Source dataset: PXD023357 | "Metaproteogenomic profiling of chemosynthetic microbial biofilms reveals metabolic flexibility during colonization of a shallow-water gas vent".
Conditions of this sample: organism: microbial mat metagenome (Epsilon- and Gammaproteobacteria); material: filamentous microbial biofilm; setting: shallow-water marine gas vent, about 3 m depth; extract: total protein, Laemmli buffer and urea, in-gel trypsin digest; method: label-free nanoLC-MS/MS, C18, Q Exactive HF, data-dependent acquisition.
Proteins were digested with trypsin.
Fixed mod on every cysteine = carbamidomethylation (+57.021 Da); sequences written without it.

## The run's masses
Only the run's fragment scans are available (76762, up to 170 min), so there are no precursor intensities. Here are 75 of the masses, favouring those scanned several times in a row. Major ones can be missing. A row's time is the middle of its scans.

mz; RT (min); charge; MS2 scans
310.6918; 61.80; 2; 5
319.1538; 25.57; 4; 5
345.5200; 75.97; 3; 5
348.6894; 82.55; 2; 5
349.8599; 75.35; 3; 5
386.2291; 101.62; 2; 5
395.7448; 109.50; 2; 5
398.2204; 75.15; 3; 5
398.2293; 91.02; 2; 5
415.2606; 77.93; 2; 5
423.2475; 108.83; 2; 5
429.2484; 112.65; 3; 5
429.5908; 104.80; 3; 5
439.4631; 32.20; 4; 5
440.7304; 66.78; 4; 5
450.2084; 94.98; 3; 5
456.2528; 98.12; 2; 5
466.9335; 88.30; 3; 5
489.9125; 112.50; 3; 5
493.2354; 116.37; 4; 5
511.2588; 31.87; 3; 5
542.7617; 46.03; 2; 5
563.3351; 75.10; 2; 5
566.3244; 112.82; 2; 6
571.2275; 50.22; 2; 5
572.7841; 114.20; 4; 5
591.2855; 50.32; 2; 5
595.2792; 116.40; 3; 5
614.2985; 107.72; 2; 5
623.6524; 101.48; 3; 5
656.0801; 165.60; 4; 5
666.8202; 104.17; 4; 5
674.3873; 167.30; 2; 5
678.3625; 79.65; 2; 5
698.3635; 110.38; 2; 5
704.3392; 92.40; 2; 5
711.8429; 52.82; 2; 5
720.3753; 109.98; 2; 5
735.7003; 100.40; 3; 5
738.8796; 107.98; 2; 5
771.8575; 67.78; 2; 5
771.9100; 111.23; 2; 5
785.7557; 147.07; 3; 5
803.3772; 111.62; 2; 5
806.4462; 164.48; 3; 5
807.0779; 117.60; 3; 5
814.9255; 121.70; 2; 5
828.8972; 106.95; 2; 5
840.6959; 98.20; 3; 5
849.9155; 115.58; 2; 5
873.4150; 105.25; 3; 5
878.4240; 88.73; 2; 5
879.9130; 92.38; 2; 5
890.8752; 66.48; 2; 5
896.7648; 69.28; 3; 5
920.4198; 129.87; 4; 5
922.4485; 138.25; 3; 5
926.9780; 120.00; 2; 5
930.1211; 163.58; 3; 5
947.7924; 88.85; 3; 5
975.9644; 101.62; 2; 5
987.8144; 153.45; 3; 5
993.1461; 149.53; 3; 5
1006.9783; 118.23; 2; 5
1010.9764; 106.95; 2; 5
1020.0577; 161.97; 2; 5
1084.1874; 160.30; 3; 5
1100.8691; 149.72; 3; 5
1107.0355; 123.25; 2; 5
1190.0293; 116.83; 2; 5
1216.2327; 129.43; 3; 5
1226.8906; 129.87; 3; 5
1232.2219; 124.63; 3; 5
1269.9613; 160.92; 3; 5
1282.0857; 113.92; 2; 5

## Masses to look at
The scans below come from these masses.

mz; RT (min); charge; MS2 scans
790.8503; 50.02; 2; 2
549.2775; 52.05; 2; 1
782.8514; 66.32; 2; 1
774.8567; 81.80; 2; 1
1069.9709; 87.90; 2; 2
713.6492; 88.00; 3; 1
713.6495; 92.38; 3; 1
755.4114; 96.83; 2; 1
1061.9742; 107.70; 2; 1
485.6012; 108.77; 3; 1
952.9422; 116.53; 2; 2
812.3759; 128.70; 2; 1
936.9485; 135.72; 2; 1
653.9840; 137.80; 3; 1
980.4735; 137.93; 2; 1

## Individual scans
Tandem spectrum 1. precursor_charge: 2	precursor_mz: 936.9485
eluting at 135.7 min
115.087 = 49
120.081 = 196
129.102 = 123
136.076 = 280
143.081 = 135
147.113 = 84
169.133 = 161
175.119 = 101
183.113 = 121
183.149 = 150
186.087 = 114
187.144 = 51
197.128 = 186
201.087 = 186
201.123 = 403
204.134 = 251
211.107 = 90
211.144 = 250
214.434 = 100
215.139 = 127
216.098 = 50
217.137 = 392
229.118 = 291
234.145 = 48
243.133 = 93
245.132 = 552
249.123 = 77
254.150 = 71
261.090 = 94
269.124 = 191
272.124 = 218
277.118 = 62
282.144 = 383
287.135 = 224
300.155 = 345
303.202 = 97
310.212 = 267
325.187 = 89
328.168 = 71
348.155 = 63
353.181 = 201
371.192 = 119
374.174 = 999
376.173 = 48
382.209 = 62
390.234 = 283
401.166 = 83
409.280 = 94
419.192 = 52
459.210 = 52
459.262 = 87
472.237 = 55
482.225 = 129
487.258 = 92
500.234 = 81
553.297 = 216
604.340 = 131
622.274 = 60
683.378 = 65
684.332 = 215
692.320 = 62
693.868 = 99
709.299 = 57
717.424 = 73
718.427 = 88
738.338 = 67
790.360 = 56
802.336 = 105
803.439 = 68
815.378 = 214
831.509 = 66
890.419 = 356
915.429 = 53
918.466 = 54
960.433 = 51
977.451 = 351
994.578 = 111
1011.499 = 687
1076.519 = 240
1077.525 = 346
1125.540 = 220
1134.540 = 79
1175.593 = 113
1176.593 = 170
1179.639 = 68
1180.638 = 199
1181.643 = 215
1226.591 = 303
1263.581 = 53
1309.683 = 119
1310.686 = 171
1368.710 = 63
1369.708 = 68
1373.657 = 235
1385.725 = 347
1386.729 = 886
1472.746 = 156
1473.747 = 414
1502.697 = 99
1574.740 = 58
Top hit: EVAAEFSNPIMMYSVGK
P(correct): 99%
Fragment ions: 120.081 -> immonium F | 129.102 -> y1-H2O | 136.076 -> immonium Y | 147.113 -> y1 | 201.123 -> a2 | 204.134 -> y2 | 211.107 -> b2-H2O | 229.118 -> b2 | 272.124 -> internal-AAE | 282.144 -> b3-H2O | 300.155 -> b3 | 303.202 -> y3 | 325.187 -> internal-NPI | 348.155 -> internal-AEF | 353.181 -> b4-H2O | 371.192 -> b4 | 376.173 -> internal-IMM | 390.234 -> y4 | 419.192 -> internal-AAEF | 472.237 -> a5 | 482.225 -> b5-H2O | 500.234 -> b5 | 553.297 -> y5 | 684.332 -> y6 | 815.378 -> y7 | 1226.591 -> y11 | 1373.657 -> y12 | 1502.697 -> y13

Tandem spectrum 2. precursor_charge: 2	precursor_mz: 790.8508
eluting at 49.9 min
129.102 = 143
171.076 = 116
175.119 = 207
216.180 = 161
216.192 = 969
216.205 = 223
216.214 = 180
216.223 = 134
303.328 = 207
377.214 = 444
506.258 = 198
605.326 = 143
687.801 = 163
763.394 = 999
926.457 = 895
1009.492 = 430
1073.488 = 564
Top hit: STATM[+15.9949]M[+15.9949]YGTVETTR
P(correct): 99%
Fragment ions: 171.076 -> b2-H2O | 175.119 -> y1 | 377.214 -> y3 | 506.258 -> y4 | 605.326 -> y5 | 687.801 -> y12-H2O²⁺ | 763.394 -> y7 | 926.457 -> y8 | 1009.492 -> y9-CH4SO | 1073.488 -> y9

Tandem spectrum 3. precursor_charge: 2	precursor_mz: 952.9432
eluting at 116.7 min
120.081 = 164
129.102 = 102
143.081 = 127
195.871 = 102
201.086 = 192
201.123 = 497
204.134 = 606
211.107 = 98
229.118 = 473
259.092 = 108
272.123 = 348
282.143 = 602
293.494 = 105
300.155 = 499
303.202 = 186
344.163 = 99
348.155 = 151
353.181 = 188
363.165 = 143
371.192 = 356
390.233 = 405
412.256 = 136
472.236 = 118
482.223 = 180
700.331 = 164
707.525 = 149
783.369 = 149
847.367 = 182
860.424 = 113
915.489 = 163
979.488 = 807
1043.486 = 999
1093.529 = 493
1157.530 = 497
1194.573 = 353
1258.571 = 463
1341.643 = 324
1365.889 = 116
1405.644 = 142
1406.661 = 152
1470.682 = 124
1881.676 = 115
Relative to scan 1, this peptide measures about 31.99 Da heavier. Recurring here: that scan's b2, b3, b4, y2, y3 and y4. Shifted by that mass: that scan's y7 to 847.367, y11 to 1258.571, y12 to 1405.644.
Top hit: EVAAEFSNPIM[+15.9949]M[+15.9949]YSVGK
P(correct): 99%
Fragment ions: 120.081 -> immonium F | 129.102 -> y1-H2O | 143.081 -> internal-AA | 201.086 -> internal-AE | 201.123 -> a2 | 204.134 -> y2 | 211.107 -> b2-H2O | 229.118 -> b2 | 272.123 -> internal-AAE | 282.143 -> b3-H2O | 300.155 -> b3 | 303.202 -> y3 | 348.155 -> internal-AEF | 353.181 -> b4-H2O | 371.192 -> b4 | 390.233 -> y4 | 482.223 -> b5-H2O | 700.331 -> y6 | 783.369 -> y7-CH4SO | 847.367 -> y7 | 1194.573 -> y11-CH4SO | 1258.571 -> y11 | 1341.643 -> y12-CH4SO | 1405.644 -> y12 | 1470.682 -> y13-CH4SO

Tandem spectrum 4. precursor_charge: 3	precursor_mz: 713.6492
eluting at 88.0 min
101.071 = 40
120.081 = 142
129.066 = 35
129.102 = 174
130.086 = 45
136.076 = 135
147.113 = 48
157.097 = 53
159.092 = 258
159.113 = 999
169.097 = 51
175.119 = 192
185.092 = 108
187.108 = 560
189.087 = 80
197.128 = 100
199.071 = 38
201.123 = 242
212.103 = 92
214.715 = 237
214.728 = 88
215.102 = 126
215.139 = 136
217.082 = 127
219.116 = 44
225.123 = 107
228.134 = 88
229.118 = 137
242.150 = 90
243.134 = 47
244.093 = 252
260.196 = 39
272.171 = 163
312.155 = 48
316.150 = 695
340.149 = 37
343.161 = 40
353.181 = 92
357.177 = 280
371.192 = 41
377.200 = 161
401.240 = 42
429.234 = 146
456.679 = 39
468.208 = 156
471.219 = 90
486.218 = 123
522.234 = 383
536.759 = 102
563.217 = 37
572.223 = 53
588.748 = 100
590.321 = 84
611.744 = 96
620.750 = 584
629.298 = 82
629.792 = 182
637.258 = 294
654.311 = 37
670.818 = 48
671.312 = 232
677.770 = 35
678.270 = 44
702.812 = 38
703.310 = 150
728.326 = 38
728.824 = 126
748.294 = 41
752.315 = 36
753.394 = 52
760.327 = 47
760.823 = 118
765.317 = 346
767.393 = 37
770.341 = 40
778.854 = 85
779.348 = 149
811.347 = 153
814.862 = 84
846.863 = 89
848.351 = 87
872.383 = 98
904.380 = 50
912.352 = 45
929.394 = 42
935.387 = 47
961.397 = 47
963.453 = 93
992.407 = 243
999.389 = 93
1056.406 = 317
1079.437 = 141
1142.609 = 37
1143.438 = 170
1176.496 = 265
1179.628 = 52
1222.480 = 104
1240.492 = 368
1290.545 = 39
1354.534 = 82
Top hit: SVEIQDINPSGSM[+15.9949]QDSMER
P(correct): 99%
Fragment ions: 101.071 -> immonium Q | 157.097 -> internal-PS-CO | 159.113 -> a2 | 169.097 -> b2-H2O | 175.119 -> y1 | 185.092 -> internal-PS | 187.108 -> b2 | 201.123 -> internal-VE-CO | 212.103 -> internal-NP | 215.139 -> internal-EI-CO | 225.123 -> internal-EI-H2O | 228.134 -> internal-IN | 229.118 -> internal-VE | 242.150 -> internal-IQ | 243.134 -> internal-EI | 244.093 -> internal-QD | 316.150 -> b3 | 343.161 -> internal-DIN | 353.181 -> internal-EIQ-H2O | 357.177 -> internal-IQD | 371.192 -> internal-EIQ | 401.240 -> a4 | 429.234 -> b4 | 456.679 -> y7²⁺ | 471.219 -> internal-QDIN | 486.218 -> internal-EIQD | 522.234 -> y4 | 563.217 -> y10-H2O²⁺ | 572.223 -> y10²⁺ | 588.748 -> y11-CH4SO²⁺ | 611.744 -> y11-H2O²⁺ | 620.750 -> y11²⁺ | 637.258 -> y5 | 654.311 -> b6-H2O | 677.770 -> y12²⁺ | 678.270 -> y12²⁺+i | 748.294 -> y6-NH3 | 765.317 -> y6 | 767.393 -> b7-H2O | 848.351 -> y7-CH4SO | 912.352 -> y7 | 935.387 -> y8-CH4SO | 992.407 -> y9-CH4SO | 999.389 -> y8 | 1056.406 -> y9 | 1079.437 -> y10-CH4SO | 1143.438 -> y10 | 1176.496 -> y11-CH4SO | 1222.480 -> y11-H2O | 1240.492 -> y11 | 1354.534 -> y12

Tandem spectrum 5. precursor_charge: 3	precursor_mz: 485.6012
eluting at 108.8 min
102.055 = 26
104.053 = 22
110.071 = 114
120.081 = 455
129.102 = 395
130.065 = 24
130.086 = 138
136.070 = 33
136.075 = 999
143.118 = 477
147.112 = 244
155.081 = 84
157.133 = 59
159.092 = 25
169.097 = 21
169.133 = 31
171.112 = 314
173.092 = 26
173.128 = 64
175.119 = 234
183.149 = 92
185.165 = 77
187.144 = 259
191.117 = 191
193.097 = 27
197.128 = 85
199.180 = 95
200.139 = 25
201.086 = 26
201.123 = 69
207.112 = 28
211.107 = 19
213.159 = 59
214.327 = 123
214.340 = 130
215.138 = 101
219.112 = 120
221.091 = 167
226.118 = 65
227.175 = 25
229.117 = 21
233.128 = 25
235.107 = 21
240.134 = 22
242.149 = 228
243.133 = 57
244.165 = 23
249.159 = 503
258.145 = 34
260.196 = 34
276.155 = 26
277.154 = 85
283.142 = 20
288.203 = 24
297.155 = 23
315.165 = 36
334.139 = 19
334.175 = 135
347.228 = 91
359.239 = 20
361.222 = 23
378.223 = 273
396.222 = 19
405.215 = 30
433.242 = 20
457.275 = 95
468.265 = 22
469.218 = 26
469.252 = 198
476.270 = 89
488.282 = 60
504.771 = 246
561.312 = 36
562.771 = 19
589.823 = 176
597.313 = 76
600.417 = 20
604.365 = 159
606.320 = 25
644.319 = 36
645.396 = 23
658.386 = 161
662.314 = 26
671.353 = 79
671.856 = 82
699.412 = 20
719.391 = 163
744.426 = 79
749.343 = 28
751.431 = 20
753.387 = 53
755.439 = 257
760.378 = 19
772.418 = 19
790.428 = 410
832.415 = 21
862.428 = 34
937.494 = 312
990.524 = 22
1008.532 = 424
Top hit: IYGIAFADKESLK
P(correct): 99%
Fragment ions: 102.055 -> immonium E | 120.081 -> immonium F | 129.102 -> y1-H2O | 130.086 -> y1-NH3 | 136.075 -> immonium Y | 143.118 -> internal-GI-CO | 147.112 -> y1 | 171.112 -> internal-GI | 173.128 -> internal-SL-CO | 191.117 -> internal-AF-CO | 193.097 -> internal-YG-CO | 201.123 -> internal-SL | 219.112 -> internal-AF | 221.091 -> internal-YG | 240.134 -> internal-KE-H2O | 242.149 -> internal-GIA | 249.159 -> a2 | 258.145 -> internal-KE | 260.196 -> y2 | 277.154 -> b2 | 315.165 -> internal-ADK | 334.139 -> internal-FAD | 334.175 -> b3 | 347.228 -> y3 | 405.215 -> internal-YGIA | 469.252 -> y8²⁺ | 476.270 -> y4 | 504.771 -> y9²⁺ | 561.312 -> y10²⁺ | 589.823 -> y11²⁺ | 604.365 -> y5 | 671.353 -> y12²⁺ | 671.856 -> y12²⁺+i | 719.391 -> y6 | 772.418 -> y7-H2O | 790.428 -> y7 | 937.494 -> y8 | 990.524 -> y9-H2O | 1008.532 -> y9

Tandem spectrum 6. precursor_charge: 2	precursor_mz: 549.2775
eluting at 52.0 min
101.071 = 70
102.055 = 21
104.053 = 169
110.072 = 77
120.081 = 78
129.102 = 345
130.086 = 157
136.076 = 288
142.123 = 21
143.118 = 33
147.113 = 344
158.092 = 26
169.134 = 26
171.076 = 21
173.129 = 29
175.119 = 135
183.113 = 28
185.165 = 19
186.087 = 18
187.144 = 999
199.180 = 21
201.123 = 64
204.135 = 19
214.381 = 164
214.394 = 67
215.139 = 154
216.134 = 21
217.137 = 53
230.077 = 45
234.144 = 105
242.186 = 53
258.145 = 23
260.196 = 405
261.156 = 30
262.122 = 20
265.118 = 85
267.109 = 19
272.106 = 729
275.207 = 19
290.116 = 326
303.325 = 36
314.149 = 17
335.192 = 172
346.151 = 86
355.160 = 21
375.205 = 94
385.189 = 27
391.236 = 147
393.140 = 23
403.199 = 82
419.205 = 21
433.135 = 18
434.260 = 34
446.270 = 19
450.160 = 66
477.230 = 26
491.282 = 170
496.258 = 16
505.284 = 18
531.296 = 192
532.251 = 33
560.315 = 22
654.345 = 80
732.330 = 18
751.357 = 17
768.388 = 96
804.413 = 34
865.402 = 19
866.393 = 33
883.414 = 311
Top hit: TLDNYGVTSK
P(correct): 99%
Fragment ions: 129.102 -> y1-H2O | 130.086 -> y1-NH3 | 136.076 -> immonium Y | 147.113 -> y1 | 173.129 -> internal-VT-CO | 183.113 -> internal-VT-H2O | 187.144 -> a2 | 201.123 -> internal-VT | 215.139 -> b2 | 216.134 -> y2-H2O | 230.077 -> internal-DN | 234.144 -> y2 | 258.145 -> internal-GVT | 335.192 -> y3 | 393.140 -> internal-DNY | 434.260 -> y4 | 450.160 -> internal-DNYG | 491.282 -> y5 | 654.345 -> y6 | 751.357 -> y7-NH3 | 768.388 -> y7 | 865.402 -> y8-H2O | 866.393 -> y8-NH3 | 883.414 -> y8

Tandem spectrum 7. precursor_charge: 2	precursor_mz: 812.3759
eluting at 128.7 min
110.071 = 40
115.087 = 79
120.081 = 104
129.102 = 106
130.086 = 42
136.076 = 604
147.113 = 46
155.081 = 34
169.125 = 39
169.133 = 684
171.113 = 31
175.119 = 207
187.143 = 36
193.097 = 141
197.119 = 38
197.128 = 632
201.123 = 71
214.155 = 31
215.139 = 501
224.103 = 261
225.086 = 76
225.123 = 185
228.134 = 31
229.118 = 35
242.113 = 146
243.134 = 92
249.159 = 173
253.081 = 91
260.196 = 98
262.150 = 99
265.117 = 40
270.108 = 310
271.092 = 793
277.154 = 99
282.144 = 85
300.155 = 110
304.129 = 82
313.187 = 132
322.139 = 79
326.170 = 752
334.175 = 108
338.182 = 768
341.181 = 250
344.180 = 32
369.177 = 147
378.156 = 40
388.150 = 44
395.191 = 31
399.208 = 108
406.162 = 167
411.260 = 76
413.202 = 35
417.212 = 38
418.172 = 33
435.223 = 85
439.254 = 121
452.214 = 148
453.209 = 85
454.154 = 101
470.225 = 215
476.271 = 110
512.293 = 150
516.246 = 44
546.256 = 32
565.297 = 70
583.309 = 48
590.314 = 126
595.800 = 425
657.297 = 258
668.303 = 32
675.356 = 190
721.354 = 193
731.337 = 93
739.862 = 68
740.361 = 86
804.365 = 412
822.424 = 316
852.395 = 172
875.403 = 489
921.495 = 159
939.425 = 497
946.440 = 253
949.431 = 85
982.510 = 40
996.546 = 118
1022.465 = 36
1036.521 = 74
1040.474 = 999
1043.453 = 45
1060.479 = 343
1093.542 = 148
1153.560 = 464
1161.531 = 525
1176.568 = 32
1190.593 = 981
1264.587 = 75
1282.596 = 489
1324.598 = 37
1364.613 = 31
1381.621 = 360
Top hit: EIGYTNAAFGFDYR
P(correct): 99%
Fragment ions: 120.081 -> immonium F | 136.076 -> immonium Y | 175.119 -> y1 | 215.139 -> a2 | 225.123 -> b2-H2O | 243.134 -> b2 | 282.144 -> b3-H2O | 300.155 -> b3 | 304.129 -> internal-GYT-H2O | 322.139 -> internal-GYT | 334.175 -> internal-IGY | 338.182 -> y2 | 435.223 -> internal-IGYT | 453.209 -> y3 | 546.256 -> b5-H2O | 657.297 -> y5 | 731.337 -> b7-H2O | 804.365 -> y6 | 875.403 -> y7 | 946.440 -> y8 | 949.431 -> b9-H2O | 1043.453 -> y9-NH3 | 1060.479 -> y9 | 1161.531 -> y10 | 1324.598 -> y11 | 1381.621 -> y12

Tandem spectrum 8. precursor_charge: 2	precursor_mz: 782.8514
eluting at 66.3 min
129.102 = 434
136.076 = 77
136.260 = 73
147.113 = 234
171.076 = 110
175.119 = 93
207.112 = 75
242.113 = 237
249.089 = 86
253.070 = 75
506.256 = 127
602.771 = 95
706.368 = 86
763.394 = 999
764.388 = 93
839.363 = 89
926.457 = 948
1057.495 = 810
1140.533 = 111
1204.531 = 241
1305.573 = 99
Compared with scan 2, the neutral mass is about 16.00 Da lighter. Shared peaks include scan 2's y1, y4, y7 and y8. Moved by the same mass: scan 2's y9 to 1057.495.
Top hit: STATM[+15.9949]MYGTVETTR
P(correct): 98%
Fragment ions: 136.076 -> immonium Y | 171.076 -> b2-H2O | 175.119 -> y1 | 242.113 -> b3-H2O | 249.089 -> internal-TM[+15.9949] | 506.256 -> y4 | 602.771 -> y10²⁺ | 706.368 -> y6 | 763.394 -> y7 | 926.457 -> y8 | 1057.495 -> y9 | 1140.533 -> y10-CH4SO | 1204.531 -> y10 | 1305.573 -> y11

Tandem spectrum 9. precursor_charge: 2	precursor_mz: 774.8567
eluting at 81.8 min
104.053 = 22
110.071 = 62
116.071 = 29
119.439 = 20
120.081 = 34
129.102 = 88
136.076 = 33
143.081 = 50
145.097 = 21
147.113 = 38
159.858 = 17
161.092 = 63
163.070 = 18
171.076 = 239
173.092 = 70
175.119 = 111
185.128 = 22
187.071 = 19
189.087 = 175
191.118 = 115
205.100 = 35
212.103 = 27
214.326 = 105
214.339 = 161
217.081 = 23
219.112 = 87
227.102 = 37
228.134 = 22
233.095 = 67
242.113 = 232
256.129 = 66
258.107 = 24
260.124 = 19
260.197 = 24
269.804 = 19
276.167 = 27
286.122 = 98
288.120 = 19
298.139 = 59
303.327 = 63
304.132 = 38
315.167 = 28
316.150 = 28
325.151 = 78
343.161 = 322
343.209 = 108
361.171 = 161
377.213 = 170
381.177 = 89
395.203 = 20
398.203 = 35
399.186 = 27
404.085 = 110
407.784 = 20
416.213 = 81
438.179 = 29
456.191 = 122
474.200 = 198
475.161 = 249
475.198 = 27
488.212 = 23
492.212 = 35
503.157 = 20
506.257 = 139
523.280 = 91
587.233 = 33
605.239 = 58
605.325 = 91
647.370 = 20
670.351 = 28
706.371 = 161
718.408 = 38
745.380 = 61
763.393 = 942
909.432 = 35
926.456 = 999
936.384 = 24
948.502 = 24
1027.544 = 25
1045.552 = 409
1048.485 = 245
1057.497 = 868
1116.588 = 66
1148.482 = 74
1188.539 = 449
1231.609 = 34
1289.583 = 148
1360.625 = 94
Against scan 8, this peptide measures about 15.99 Da lighter. The peaks in common include scan 8's y1, y4, y6, y7, y8 and y9. Shifted by that mass: that scan's y10 to 1188.539, y11 to 1289.583.
Top hit: STATMMYGTVETTR
P(correct): 99%
Fragment ions: 104.053 -> immonium M | 136.076 -> immonium Y | 145.097 -> internal-TA-CO | 161.092 -> a2 | 171.076 -> b2-H2O | 173.092 -> internal-TA | 175.119 -> y1 | 189.087 -> b2 | 205.100 -> internal-TM-CO | 233.095 -> internal-TM | 242.113 -> b3-H2O | 260.124 -> b3 | 276.167 -> y2 | 286.122 -> internal-ATM-H2O | 304.132 -> internal-ATM | 343.161 -> b4-H2O | 361.171 -> b4 | 377.213 -> y3 | 474.200 -> b5-H2O | 492.212 -> b5 | 506.257 -> y4 | 605.239 -> b6-H2O | 605.325 -> y5 | 706.371 -> y6 | 745.380 -> y7-H2O | 763.393 -> y7 | 909.432 -> y8-NH3 | 926.456 -> y8 | 1057.497 -> y9 | 1188.539 -> y10 | 1289.583 -> y11 | 1360.625 -> y12

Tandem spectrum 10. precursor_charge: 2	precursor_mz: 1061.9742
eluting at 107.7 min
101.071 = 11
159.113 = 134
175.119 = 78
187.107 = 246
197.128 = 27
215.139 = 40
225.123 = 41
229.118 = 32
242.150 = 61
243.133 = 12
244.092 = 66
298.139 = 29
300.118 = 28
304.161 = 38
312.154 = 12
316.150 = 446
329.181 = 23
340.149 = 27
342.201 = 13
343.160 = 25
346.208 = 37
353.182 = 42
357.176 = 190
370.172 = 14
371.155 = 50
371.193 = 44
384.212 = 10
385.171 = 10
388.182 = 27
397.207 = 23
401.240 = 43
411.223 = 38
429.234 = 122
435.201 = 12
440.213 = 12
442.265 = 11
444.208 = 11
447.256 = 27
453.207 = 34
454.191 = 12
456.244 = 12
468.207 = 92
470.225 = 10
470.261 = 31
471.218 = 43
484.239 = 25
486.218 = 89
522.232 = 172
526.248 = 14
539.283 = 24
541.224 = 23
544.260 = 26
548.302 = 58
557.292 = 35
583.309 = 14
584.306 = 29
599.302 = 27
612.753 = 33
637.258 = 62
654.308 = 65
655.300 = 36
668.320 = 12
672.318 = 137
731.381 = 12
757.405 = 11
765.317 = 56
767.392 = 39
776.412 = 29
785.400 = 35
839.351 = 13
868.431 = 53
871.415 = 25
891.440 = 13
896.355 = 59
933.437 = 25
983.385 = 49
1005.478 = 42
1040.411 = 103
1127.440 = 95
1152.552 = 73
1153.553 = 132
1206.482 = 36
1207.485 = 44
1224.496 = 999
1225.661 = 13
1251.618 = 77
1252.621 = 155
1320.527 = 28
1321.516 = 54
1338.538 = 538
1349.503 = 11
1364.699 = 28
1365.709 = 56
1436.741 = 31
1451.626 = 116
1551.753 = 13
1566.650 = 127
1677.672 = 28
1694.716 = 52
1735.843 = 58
Against scan 4, this peptide measures about 15.99 Da lighter. Shared peaks include scan 4's b2, b3, b4, y1, y4, y5 and y6. Moved by the same mass: scan 4's y7 to 896.355, y8 to 983.385, y9 to 1040.411, y10 to 1127.440, y11 to 1224.496.
Top hit: SVEIQDINPSGSMQDSMER
P(correct): 99%
Fragment ions: 101.071 -> immonium Q | 159.113 -> a2 | 175.119 -> y1 | 187.107 -> b2 | 215.139 -> internal-EI-CO | 225.123 -> internal-EI-H2O | 229.118 -> internal-VE | 242.150 -> internal-IQ | 243.133 -> internal-EI | 244.092 -> internal-QD | 298.139 -> b3-H2O | 304.161 -> y2 | 316.150 -> b3 | 342.201 -> internal-VEI | 343.160 -> internal-DIN | 353.182 -> internal-EIQ-H2O | 357.176 -> internal-IQD | 371.193 -> internal-EIQ | 401.240 -> a4 | 411.223 -> b4-H2O | 429.234 -> b4 | 435.201 -> y3 | 440.213 -> internal-DINP | 470.261 -> internal-VEIQ | 471.218 -> internal-QDIN | 486.218 -> internal-EIQD | 522.232 -> y4 | 539.283 -> b5-H2O | 557.292 -> b5 | 612.753 -> y11²⁺ | 637.258 -> y5 | 654.308 -> b6-H2O | 672.318 -> b6 | 757.405 -> a7 | 765.317 -> y6 | 767.392 -> b7-H2O | 785.400 -> b7 | 839.351 -> y15-NH3²⁺ | 896.355 -> y7 | 983.385 -> y8 | 1040.411 -> y9 | 1127.440 -> y10 | 1206.482 -> y11-H2O | 1207.485 -> y11-H2O+i | 1224.496 -> y11 | 1320.527 -> y12-H2O | 1321.516 -> y12-NH3 | 1338.538 -> y12 | 1451.626 -> y13 | 1566.650 -> y14 | 1677.672 -> y15-NH3 | 1694.716 -> y15

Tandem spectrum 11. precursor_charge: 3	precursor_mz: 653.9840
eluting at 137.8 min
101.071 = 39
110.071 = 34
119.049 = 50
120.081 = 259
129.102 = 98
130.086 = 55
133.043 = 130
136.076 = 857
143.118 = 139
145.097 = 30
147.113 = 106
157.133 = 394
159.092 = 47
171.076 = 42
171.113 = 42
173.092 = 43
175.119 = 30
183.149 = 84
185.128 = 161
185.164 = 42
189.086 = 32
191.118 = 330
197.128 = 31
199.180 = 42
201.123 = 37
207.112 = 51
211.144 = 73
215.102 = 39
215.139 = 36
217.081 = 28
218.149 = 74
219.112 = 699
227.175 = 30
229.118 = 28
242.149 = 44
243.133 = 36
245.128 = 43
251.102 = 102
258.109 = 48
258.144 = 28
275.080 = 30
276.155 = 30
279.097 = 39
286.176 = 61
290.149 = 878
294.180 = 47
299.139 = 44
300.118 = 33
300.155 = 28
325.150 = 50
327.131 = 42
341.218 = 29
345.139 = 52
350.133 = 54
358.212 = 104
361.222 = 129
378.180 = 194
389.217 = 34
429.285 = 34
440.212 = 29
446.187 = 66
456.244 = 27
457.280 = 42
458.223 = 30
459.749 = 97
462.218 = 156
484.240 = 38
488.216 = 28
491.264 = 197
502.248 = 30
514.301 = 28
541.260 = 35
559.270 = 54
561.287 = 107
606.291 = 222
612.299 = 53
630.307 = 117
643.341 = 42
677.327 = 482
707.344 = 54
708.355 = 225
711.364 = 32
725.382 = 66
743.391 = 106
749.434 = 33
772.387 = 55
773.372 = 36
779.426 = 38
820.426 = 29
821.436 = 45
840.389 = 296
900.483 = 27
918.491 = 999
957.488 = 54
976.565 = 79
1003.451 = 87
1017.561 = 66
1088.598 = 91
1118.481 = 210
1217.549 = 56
Top hit: AITSEQLVDYYADLCAK
P(correct): 99%
Fragment ions: 101.071 -> immonium Q | 129.102 -> y1-H2O | 130.086 -> y1-NH3 | 133.043 -> immonium C(cam) | 136.076 -> immonium Y | 147.113 -> y1 | 157.133 -> a2 | 185.128 -> b2 | 201.123 -> y2-NH3 | 218.149 -> y2 | 286.176 -> b3 | 300.155 -> internal-ADL | 327.131 -> internal-SEQ-H2O | 341.218 -> internal-QLV | 345.139 -> internal-SEQ | 350.133 -> internal-YAD | 378.180 -> y3 | 446.187 -> internal-TSEQ | 456.244 -> internal-QLVD | 458.223 -> internal-SEQL | 484.240 -> b5-H2O | 491.264 -> y4 | 502.248 -> b5 | 606.291 -> y5 | 612.299 -> b6-H2O | 630.307 -> b6 | 677.327 -> y6 | 725.382 -> b7-H2O | 743.391 -> b7 | 840.389 -> y7 | 957.488 -> b9 | 1003.451 -> y8 | 1118.481 -> y9 | 1217.549 -> y10

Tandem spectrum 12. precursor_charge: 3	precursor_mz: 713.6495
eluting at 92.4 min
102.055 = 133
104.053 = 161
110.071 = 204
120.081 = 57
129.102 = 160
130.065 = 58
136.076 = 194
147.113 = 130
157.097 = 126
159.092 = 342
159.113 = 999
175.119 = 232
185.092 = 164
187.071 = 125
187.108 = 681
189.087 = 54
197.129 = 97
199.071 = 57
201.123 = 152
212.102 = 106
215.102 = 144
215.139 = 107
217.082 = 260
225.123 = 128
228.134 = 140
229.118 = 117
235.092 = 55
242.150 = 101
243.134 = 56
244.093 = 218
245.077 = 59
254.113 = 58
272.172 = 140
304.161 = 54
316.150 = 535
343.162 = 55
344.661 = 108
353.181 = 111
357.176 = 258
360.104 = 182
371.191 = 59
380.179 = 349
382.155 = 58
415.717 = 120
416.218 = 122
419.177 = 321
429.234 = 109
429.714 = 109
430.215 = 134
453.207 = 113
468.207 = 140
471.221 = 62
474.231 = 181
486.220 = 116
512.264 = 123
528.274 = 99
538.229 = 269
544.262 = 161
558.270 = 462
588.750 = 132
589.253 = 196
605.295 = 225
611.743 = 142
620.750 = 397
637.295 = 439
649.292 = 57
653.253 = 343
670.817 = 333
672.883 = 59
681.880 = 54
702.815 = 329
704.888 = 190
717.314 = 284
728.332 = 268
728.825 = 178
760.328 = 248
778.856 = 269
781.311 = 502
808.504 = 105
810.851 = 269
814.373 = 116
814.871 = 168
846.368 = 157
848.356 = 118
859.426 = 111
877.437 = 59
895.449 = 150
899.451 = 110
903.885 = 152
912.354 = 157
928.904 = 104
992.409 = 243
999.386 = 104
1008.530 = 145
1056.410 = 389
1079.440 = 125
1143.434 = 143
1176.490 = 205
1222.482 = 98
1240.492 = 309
Same precursor as scan 4, but 4 min later. A modification may sit on another residue here, which would move the fragments between the two sites. Shared peaks include that scan's b4, y1, y7, y8, y9, y10, y11 and y11²⁺.
Top hit: SVEIQDINPSGSMQDSM[+15.9949]ER
P(correct): 99%
Fragment ions: 102.055 -> immonium E | 104.053 -> immonium M | 159.113 -> a2 | 175.119 -> y1 | 187.108 -> b2 | 304.161 -> y2 | 316.150 -> b3 | 343.162 -> internal-DIN | 353.181 -> internal-EIQ-H2O | 357.176 -> internal-IQD | 371.191 -> internal-EIQ | 382.155 -> y6-H2O²⁺ | 429.234 -> b4 | 471.221 -> internal-QDIN | 474.231 -> y4-CH4SO | 486.220 -> internal-EIQD | 538.229 -> y4 | 588.750 -> y11-CH4SO²⁺ | 589.253 -> y5-CH4SO | 611.743 -> y11-H2O²⁺ | 620.750 -> y11²⁺ | 653.253 -> y5 | 717.314 -> y6-CH4SO | 781.311 -> y6 | 848.356 -> y7-CH4SO | 899.451 -> b8 | 903.885 -> y16-NH3²⁺ | 912.354 -> y7 | 992.409 -> y9-CH4SO | 999.386 -> y8 | 1056.410 -> y9 | 1079.440 -> y10-CH4SO | 1143.434 -> y10 | 1176.490 -> y11-CH4SO | 1222.482 -> y11-H2O | 1240.492 -> y11

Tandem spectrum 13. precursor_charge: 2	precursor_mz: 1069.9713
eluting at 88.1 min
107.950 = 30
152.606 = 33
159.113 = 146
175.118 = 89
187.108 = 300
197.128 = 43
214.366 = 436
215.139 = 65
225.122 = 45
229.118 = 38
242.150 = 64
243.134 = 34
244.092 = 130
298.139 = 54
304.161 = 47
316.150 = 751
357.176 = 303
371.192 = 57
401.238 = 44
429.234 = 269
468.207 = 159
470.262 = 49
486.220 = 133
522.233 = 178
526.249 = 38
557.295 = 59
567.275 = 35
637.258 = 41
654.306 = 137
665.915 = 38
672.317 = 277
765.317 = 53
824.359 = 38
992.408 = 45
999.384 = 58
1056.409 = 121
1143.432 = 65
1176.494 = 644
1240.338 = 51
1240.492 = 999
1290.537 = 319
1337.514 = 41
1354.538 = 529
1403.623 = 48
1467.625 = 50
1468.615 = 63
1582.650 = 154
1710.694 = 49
Same neutral mass as scan 12, in a different charge state, but 4 min earlier. A modification may sit on another residue here, which would move the fragments between the two sites. Recurring here: that scan's b3, b4, y1, y2, y8, y9, y10 and y11.
Top hit: SVEIQDINPSGSM[+15.9949]QDSMER
P(correct): 99%
Fragment ions: 159.113 -> a2 | 175.118 -> y1 | 187.108 -> b2 | 215.139 -> internal-EI-CO | 225.122 -> internal-EI-H2O | 229.118 -> internal-VE | 242.150 -> internal-IQ | 243.134 -> internal-EI | 244.092 -> internal-QD | 298.139 -> b3-H2O | 304.161 -> y2 | 316.150 -> b3 | 357.176 -> internal-IQD | 371.192 -> internal-EIQ | 401.238 -> a4 | 429.234 -> b4 | 470.262 -> internal-VEIQ | 486.220 -> internal-EIQD | 522.233 -> y4 | 557.295 -> b5 | 637.258 -> y5 | 654.306 -> b6-H2O | 672.317 -> b6 | 765.317 -> y6 | 992.408 -> y9-CH4SO | 999.384 -> y8 | 1056.409 -> y9 | 1143.432 -> y10 | 1176.494 -> y11-CH4SO | 1240.492 -> y11 | 1290.537 -> y12-CH4SO | 1337.514 -> y12-NH3 | 1354.538 -> y12 | 1403.623 -> y13-CH4SO | 1467.625 -> y13 | 1582.650 -> y14 | 1710.694 -> y15

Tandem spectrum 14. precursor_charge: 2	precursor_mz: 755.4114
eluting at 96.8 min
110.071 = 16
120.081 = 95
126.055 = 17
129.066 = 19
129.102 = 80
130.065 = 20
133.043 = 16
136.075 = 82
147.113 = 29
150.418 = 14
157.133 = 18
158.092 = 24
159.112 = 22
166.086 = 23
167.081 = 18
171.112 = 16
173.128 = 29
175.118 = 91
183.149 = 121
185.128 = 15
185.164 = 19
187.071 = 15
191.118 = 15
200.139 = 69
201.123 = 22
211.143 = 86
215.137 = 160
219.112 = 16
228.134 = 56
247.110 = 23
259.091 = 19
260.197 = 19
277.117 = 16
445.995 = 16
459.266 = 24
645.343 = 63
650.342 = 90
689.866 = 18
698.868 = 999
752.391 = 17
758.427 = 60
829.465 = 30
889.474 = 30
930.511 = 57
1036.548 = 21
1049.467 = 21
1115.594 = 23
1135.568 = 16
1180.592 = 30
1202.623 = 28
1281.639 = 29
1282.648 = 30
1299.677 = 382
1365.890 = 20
Top hit: IPPSGQTAIWGAK[+27.9949]R
P(correct): 85%
Fragment ions: 129.066 -> internal-GA | 157.133 -> internal-AI-CO | 158.092 -> y1-NH3 | 175.118 -> y1 | 183.149 -> a2 | 185.128 -> internal-AI | 200.139 -> internal-AK[+27.9949]-CO | 211.143 -> b2 | 228.134 -> internal-AK[+27.9949] | 459.266 -> y4 | 645.343 -> y5 | 650.342 -> y12²⁺ | 689.866 -> y13-H2O²⁺ | 698.868 -> y13²⁺ | 752.391 -> b8 | 758.427 -> y6 | 829.465 -> y7 | 930.511 -> y8 | 1115.594 -> y10 | 1202.623 -> y11 | 1282.648 -> y12-NH3 | 1299.677 -> y12

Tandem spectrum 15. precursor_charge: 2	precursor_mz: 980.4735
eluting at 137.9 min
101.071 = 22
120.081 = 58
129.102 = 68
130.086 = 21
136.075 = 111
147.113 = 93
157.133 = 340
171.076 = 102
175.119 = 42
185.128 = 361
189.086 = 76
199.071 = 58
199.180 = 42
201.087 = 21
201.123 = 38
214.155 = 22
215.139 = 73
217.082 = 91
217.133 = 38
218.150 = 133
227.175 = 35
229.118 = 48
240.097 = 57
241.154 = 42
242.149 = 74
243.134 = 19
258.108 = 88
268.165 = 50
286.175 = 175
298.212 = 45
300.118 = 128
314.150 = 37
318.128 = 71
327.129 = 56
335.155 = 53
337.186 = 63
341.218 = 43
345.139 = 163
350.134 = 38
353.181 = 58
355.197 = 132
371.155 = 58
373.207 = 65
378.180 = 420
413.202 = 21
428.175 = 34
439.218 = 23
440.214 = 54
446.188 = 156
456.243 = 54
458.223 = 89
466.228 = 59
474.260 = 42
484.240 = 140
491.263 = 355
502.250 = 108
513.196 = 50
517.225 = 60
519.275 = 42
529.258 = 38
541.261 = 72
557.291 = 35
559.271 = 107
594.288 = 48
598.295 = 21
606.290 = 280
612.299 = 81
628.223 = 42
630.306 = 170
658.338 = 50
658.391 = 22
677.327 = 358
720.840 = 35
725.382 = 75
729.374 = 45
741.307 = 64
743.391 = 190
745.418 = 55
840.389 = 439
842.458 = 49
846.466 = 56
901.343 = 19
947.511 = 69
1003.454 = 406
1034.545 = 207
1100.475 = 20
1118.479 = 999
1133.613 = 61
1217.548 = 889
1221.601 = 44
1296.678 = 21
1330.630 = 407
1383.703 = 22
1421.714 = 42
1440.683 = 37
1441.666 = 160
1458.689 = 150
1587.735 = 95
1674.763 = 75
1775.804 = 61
Same neutral mass as scan 11, at another charge and at about the same time. Recurring here: that scan's y3, y4, y5, y6, y7, y8, y9 and y10.
Top hit: AITSEQLVDYYADLCAK
P(correct): 99%
Fragment ions: 101.071 -> immonium Q | 129.102 -> y1-H2O | 130.086 -> y1-NH3 | 136.075 -> immonium Y | 147.113 -> y1 | 157.133 -> a2 | 171.076 -> internal-TS-H2O | 185.128 -> b2 | 189.086 -> internal-TS | 199.071 -> internal-SE-H2O | 201.123 -> y2-NH3 | 214.155 -> internal-QL-CO | 215.139 -> internal-IT | 217.082 -> internal-SE | 218.150 -> y2 | 229.118 -> internal-DL | 240.097 -> internal-EQ-H2O | 242.149 -> internal-QL | 258.108 -> internal-EQ | 268.165 -> b3-H2O | 286.175 -> b3 | 300.118 -> internal-TSE-H2O | 318.128 -> internal-TSE | 327.129 -> internal-SEQ-H2O | 341.218 -> internal-QLV | 345.139 -> internal-SEQ | 350.134 -> internal-YAD | 355.197 -> b4-H2O | 373.207 -> b4 | 378.180 -> y3 | 446.188 -> internal-TSEQ | 456.243 -> internal-QLVD | 458.223 -> internal-SEQL | 484.240 -> b5-H2O | 491.263 -> y4 | 502.250 -> b5 | 513.196 -> internal-DYYA | 606.290 -> y5 | 612.299 -> b6-H2O | 630.306 -> b6 | 677.327 -> y6 | 720.840 -> y12-H2O²⁺ | 725.382 -> b7-H2O | 743.391 -> b7 | 840.389 -> y7 | 842.458 -> b8 | 1003.454 -> y8 | 1100.475 -> y9-H2O | 1118.479 -> y9 | 1217.548 -> y10 | 1330.630 -> y11 | 1440.683 -> y12-H2O | 1441.666 -> y12-NH3 | 1458.689 -> y12 | 1587.735 -> y13 | 1674.763 -> y14 | 1775.804 -> y15

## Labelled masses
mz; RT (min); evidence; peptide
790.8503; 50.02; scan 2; STATM[+15.9949]M[+15.9949]YGTVETTR
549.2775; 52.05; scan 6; TLDNYGVTSK
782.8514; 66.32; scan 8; STATM[+15.9949]MYGTVETTR
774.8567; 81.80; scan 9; STATMMYGTVETTR
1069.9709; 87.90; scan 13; SVEIQDINPSGSM[+15.9949]QDSMER
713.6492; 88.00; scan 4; SVEIQDINPSGSM[+15.9949]QDSMER
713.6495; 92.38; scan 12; SVEIQDINPSGSMQDSM[+15.9949]ER
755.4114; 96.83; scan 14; IPPSGQTAIWGAK[+27.9949]R
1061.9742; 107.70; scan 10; SVEIQDINPSGSMQDSMER
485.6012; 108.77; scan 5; IYGIAFADKESLK
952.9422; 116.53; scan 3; EVAAEFSNPIM[+15.9949]M[+15.9949]YSVGK
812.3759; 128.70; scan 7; EIGYTNAAFGFDYR
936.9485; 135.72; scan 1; EVAAEFSNPIMMYSVGK
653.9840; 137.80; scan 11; AITSEQLVDYYADLCAK
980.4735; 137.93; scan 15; AITSEQLVDYYADLCAK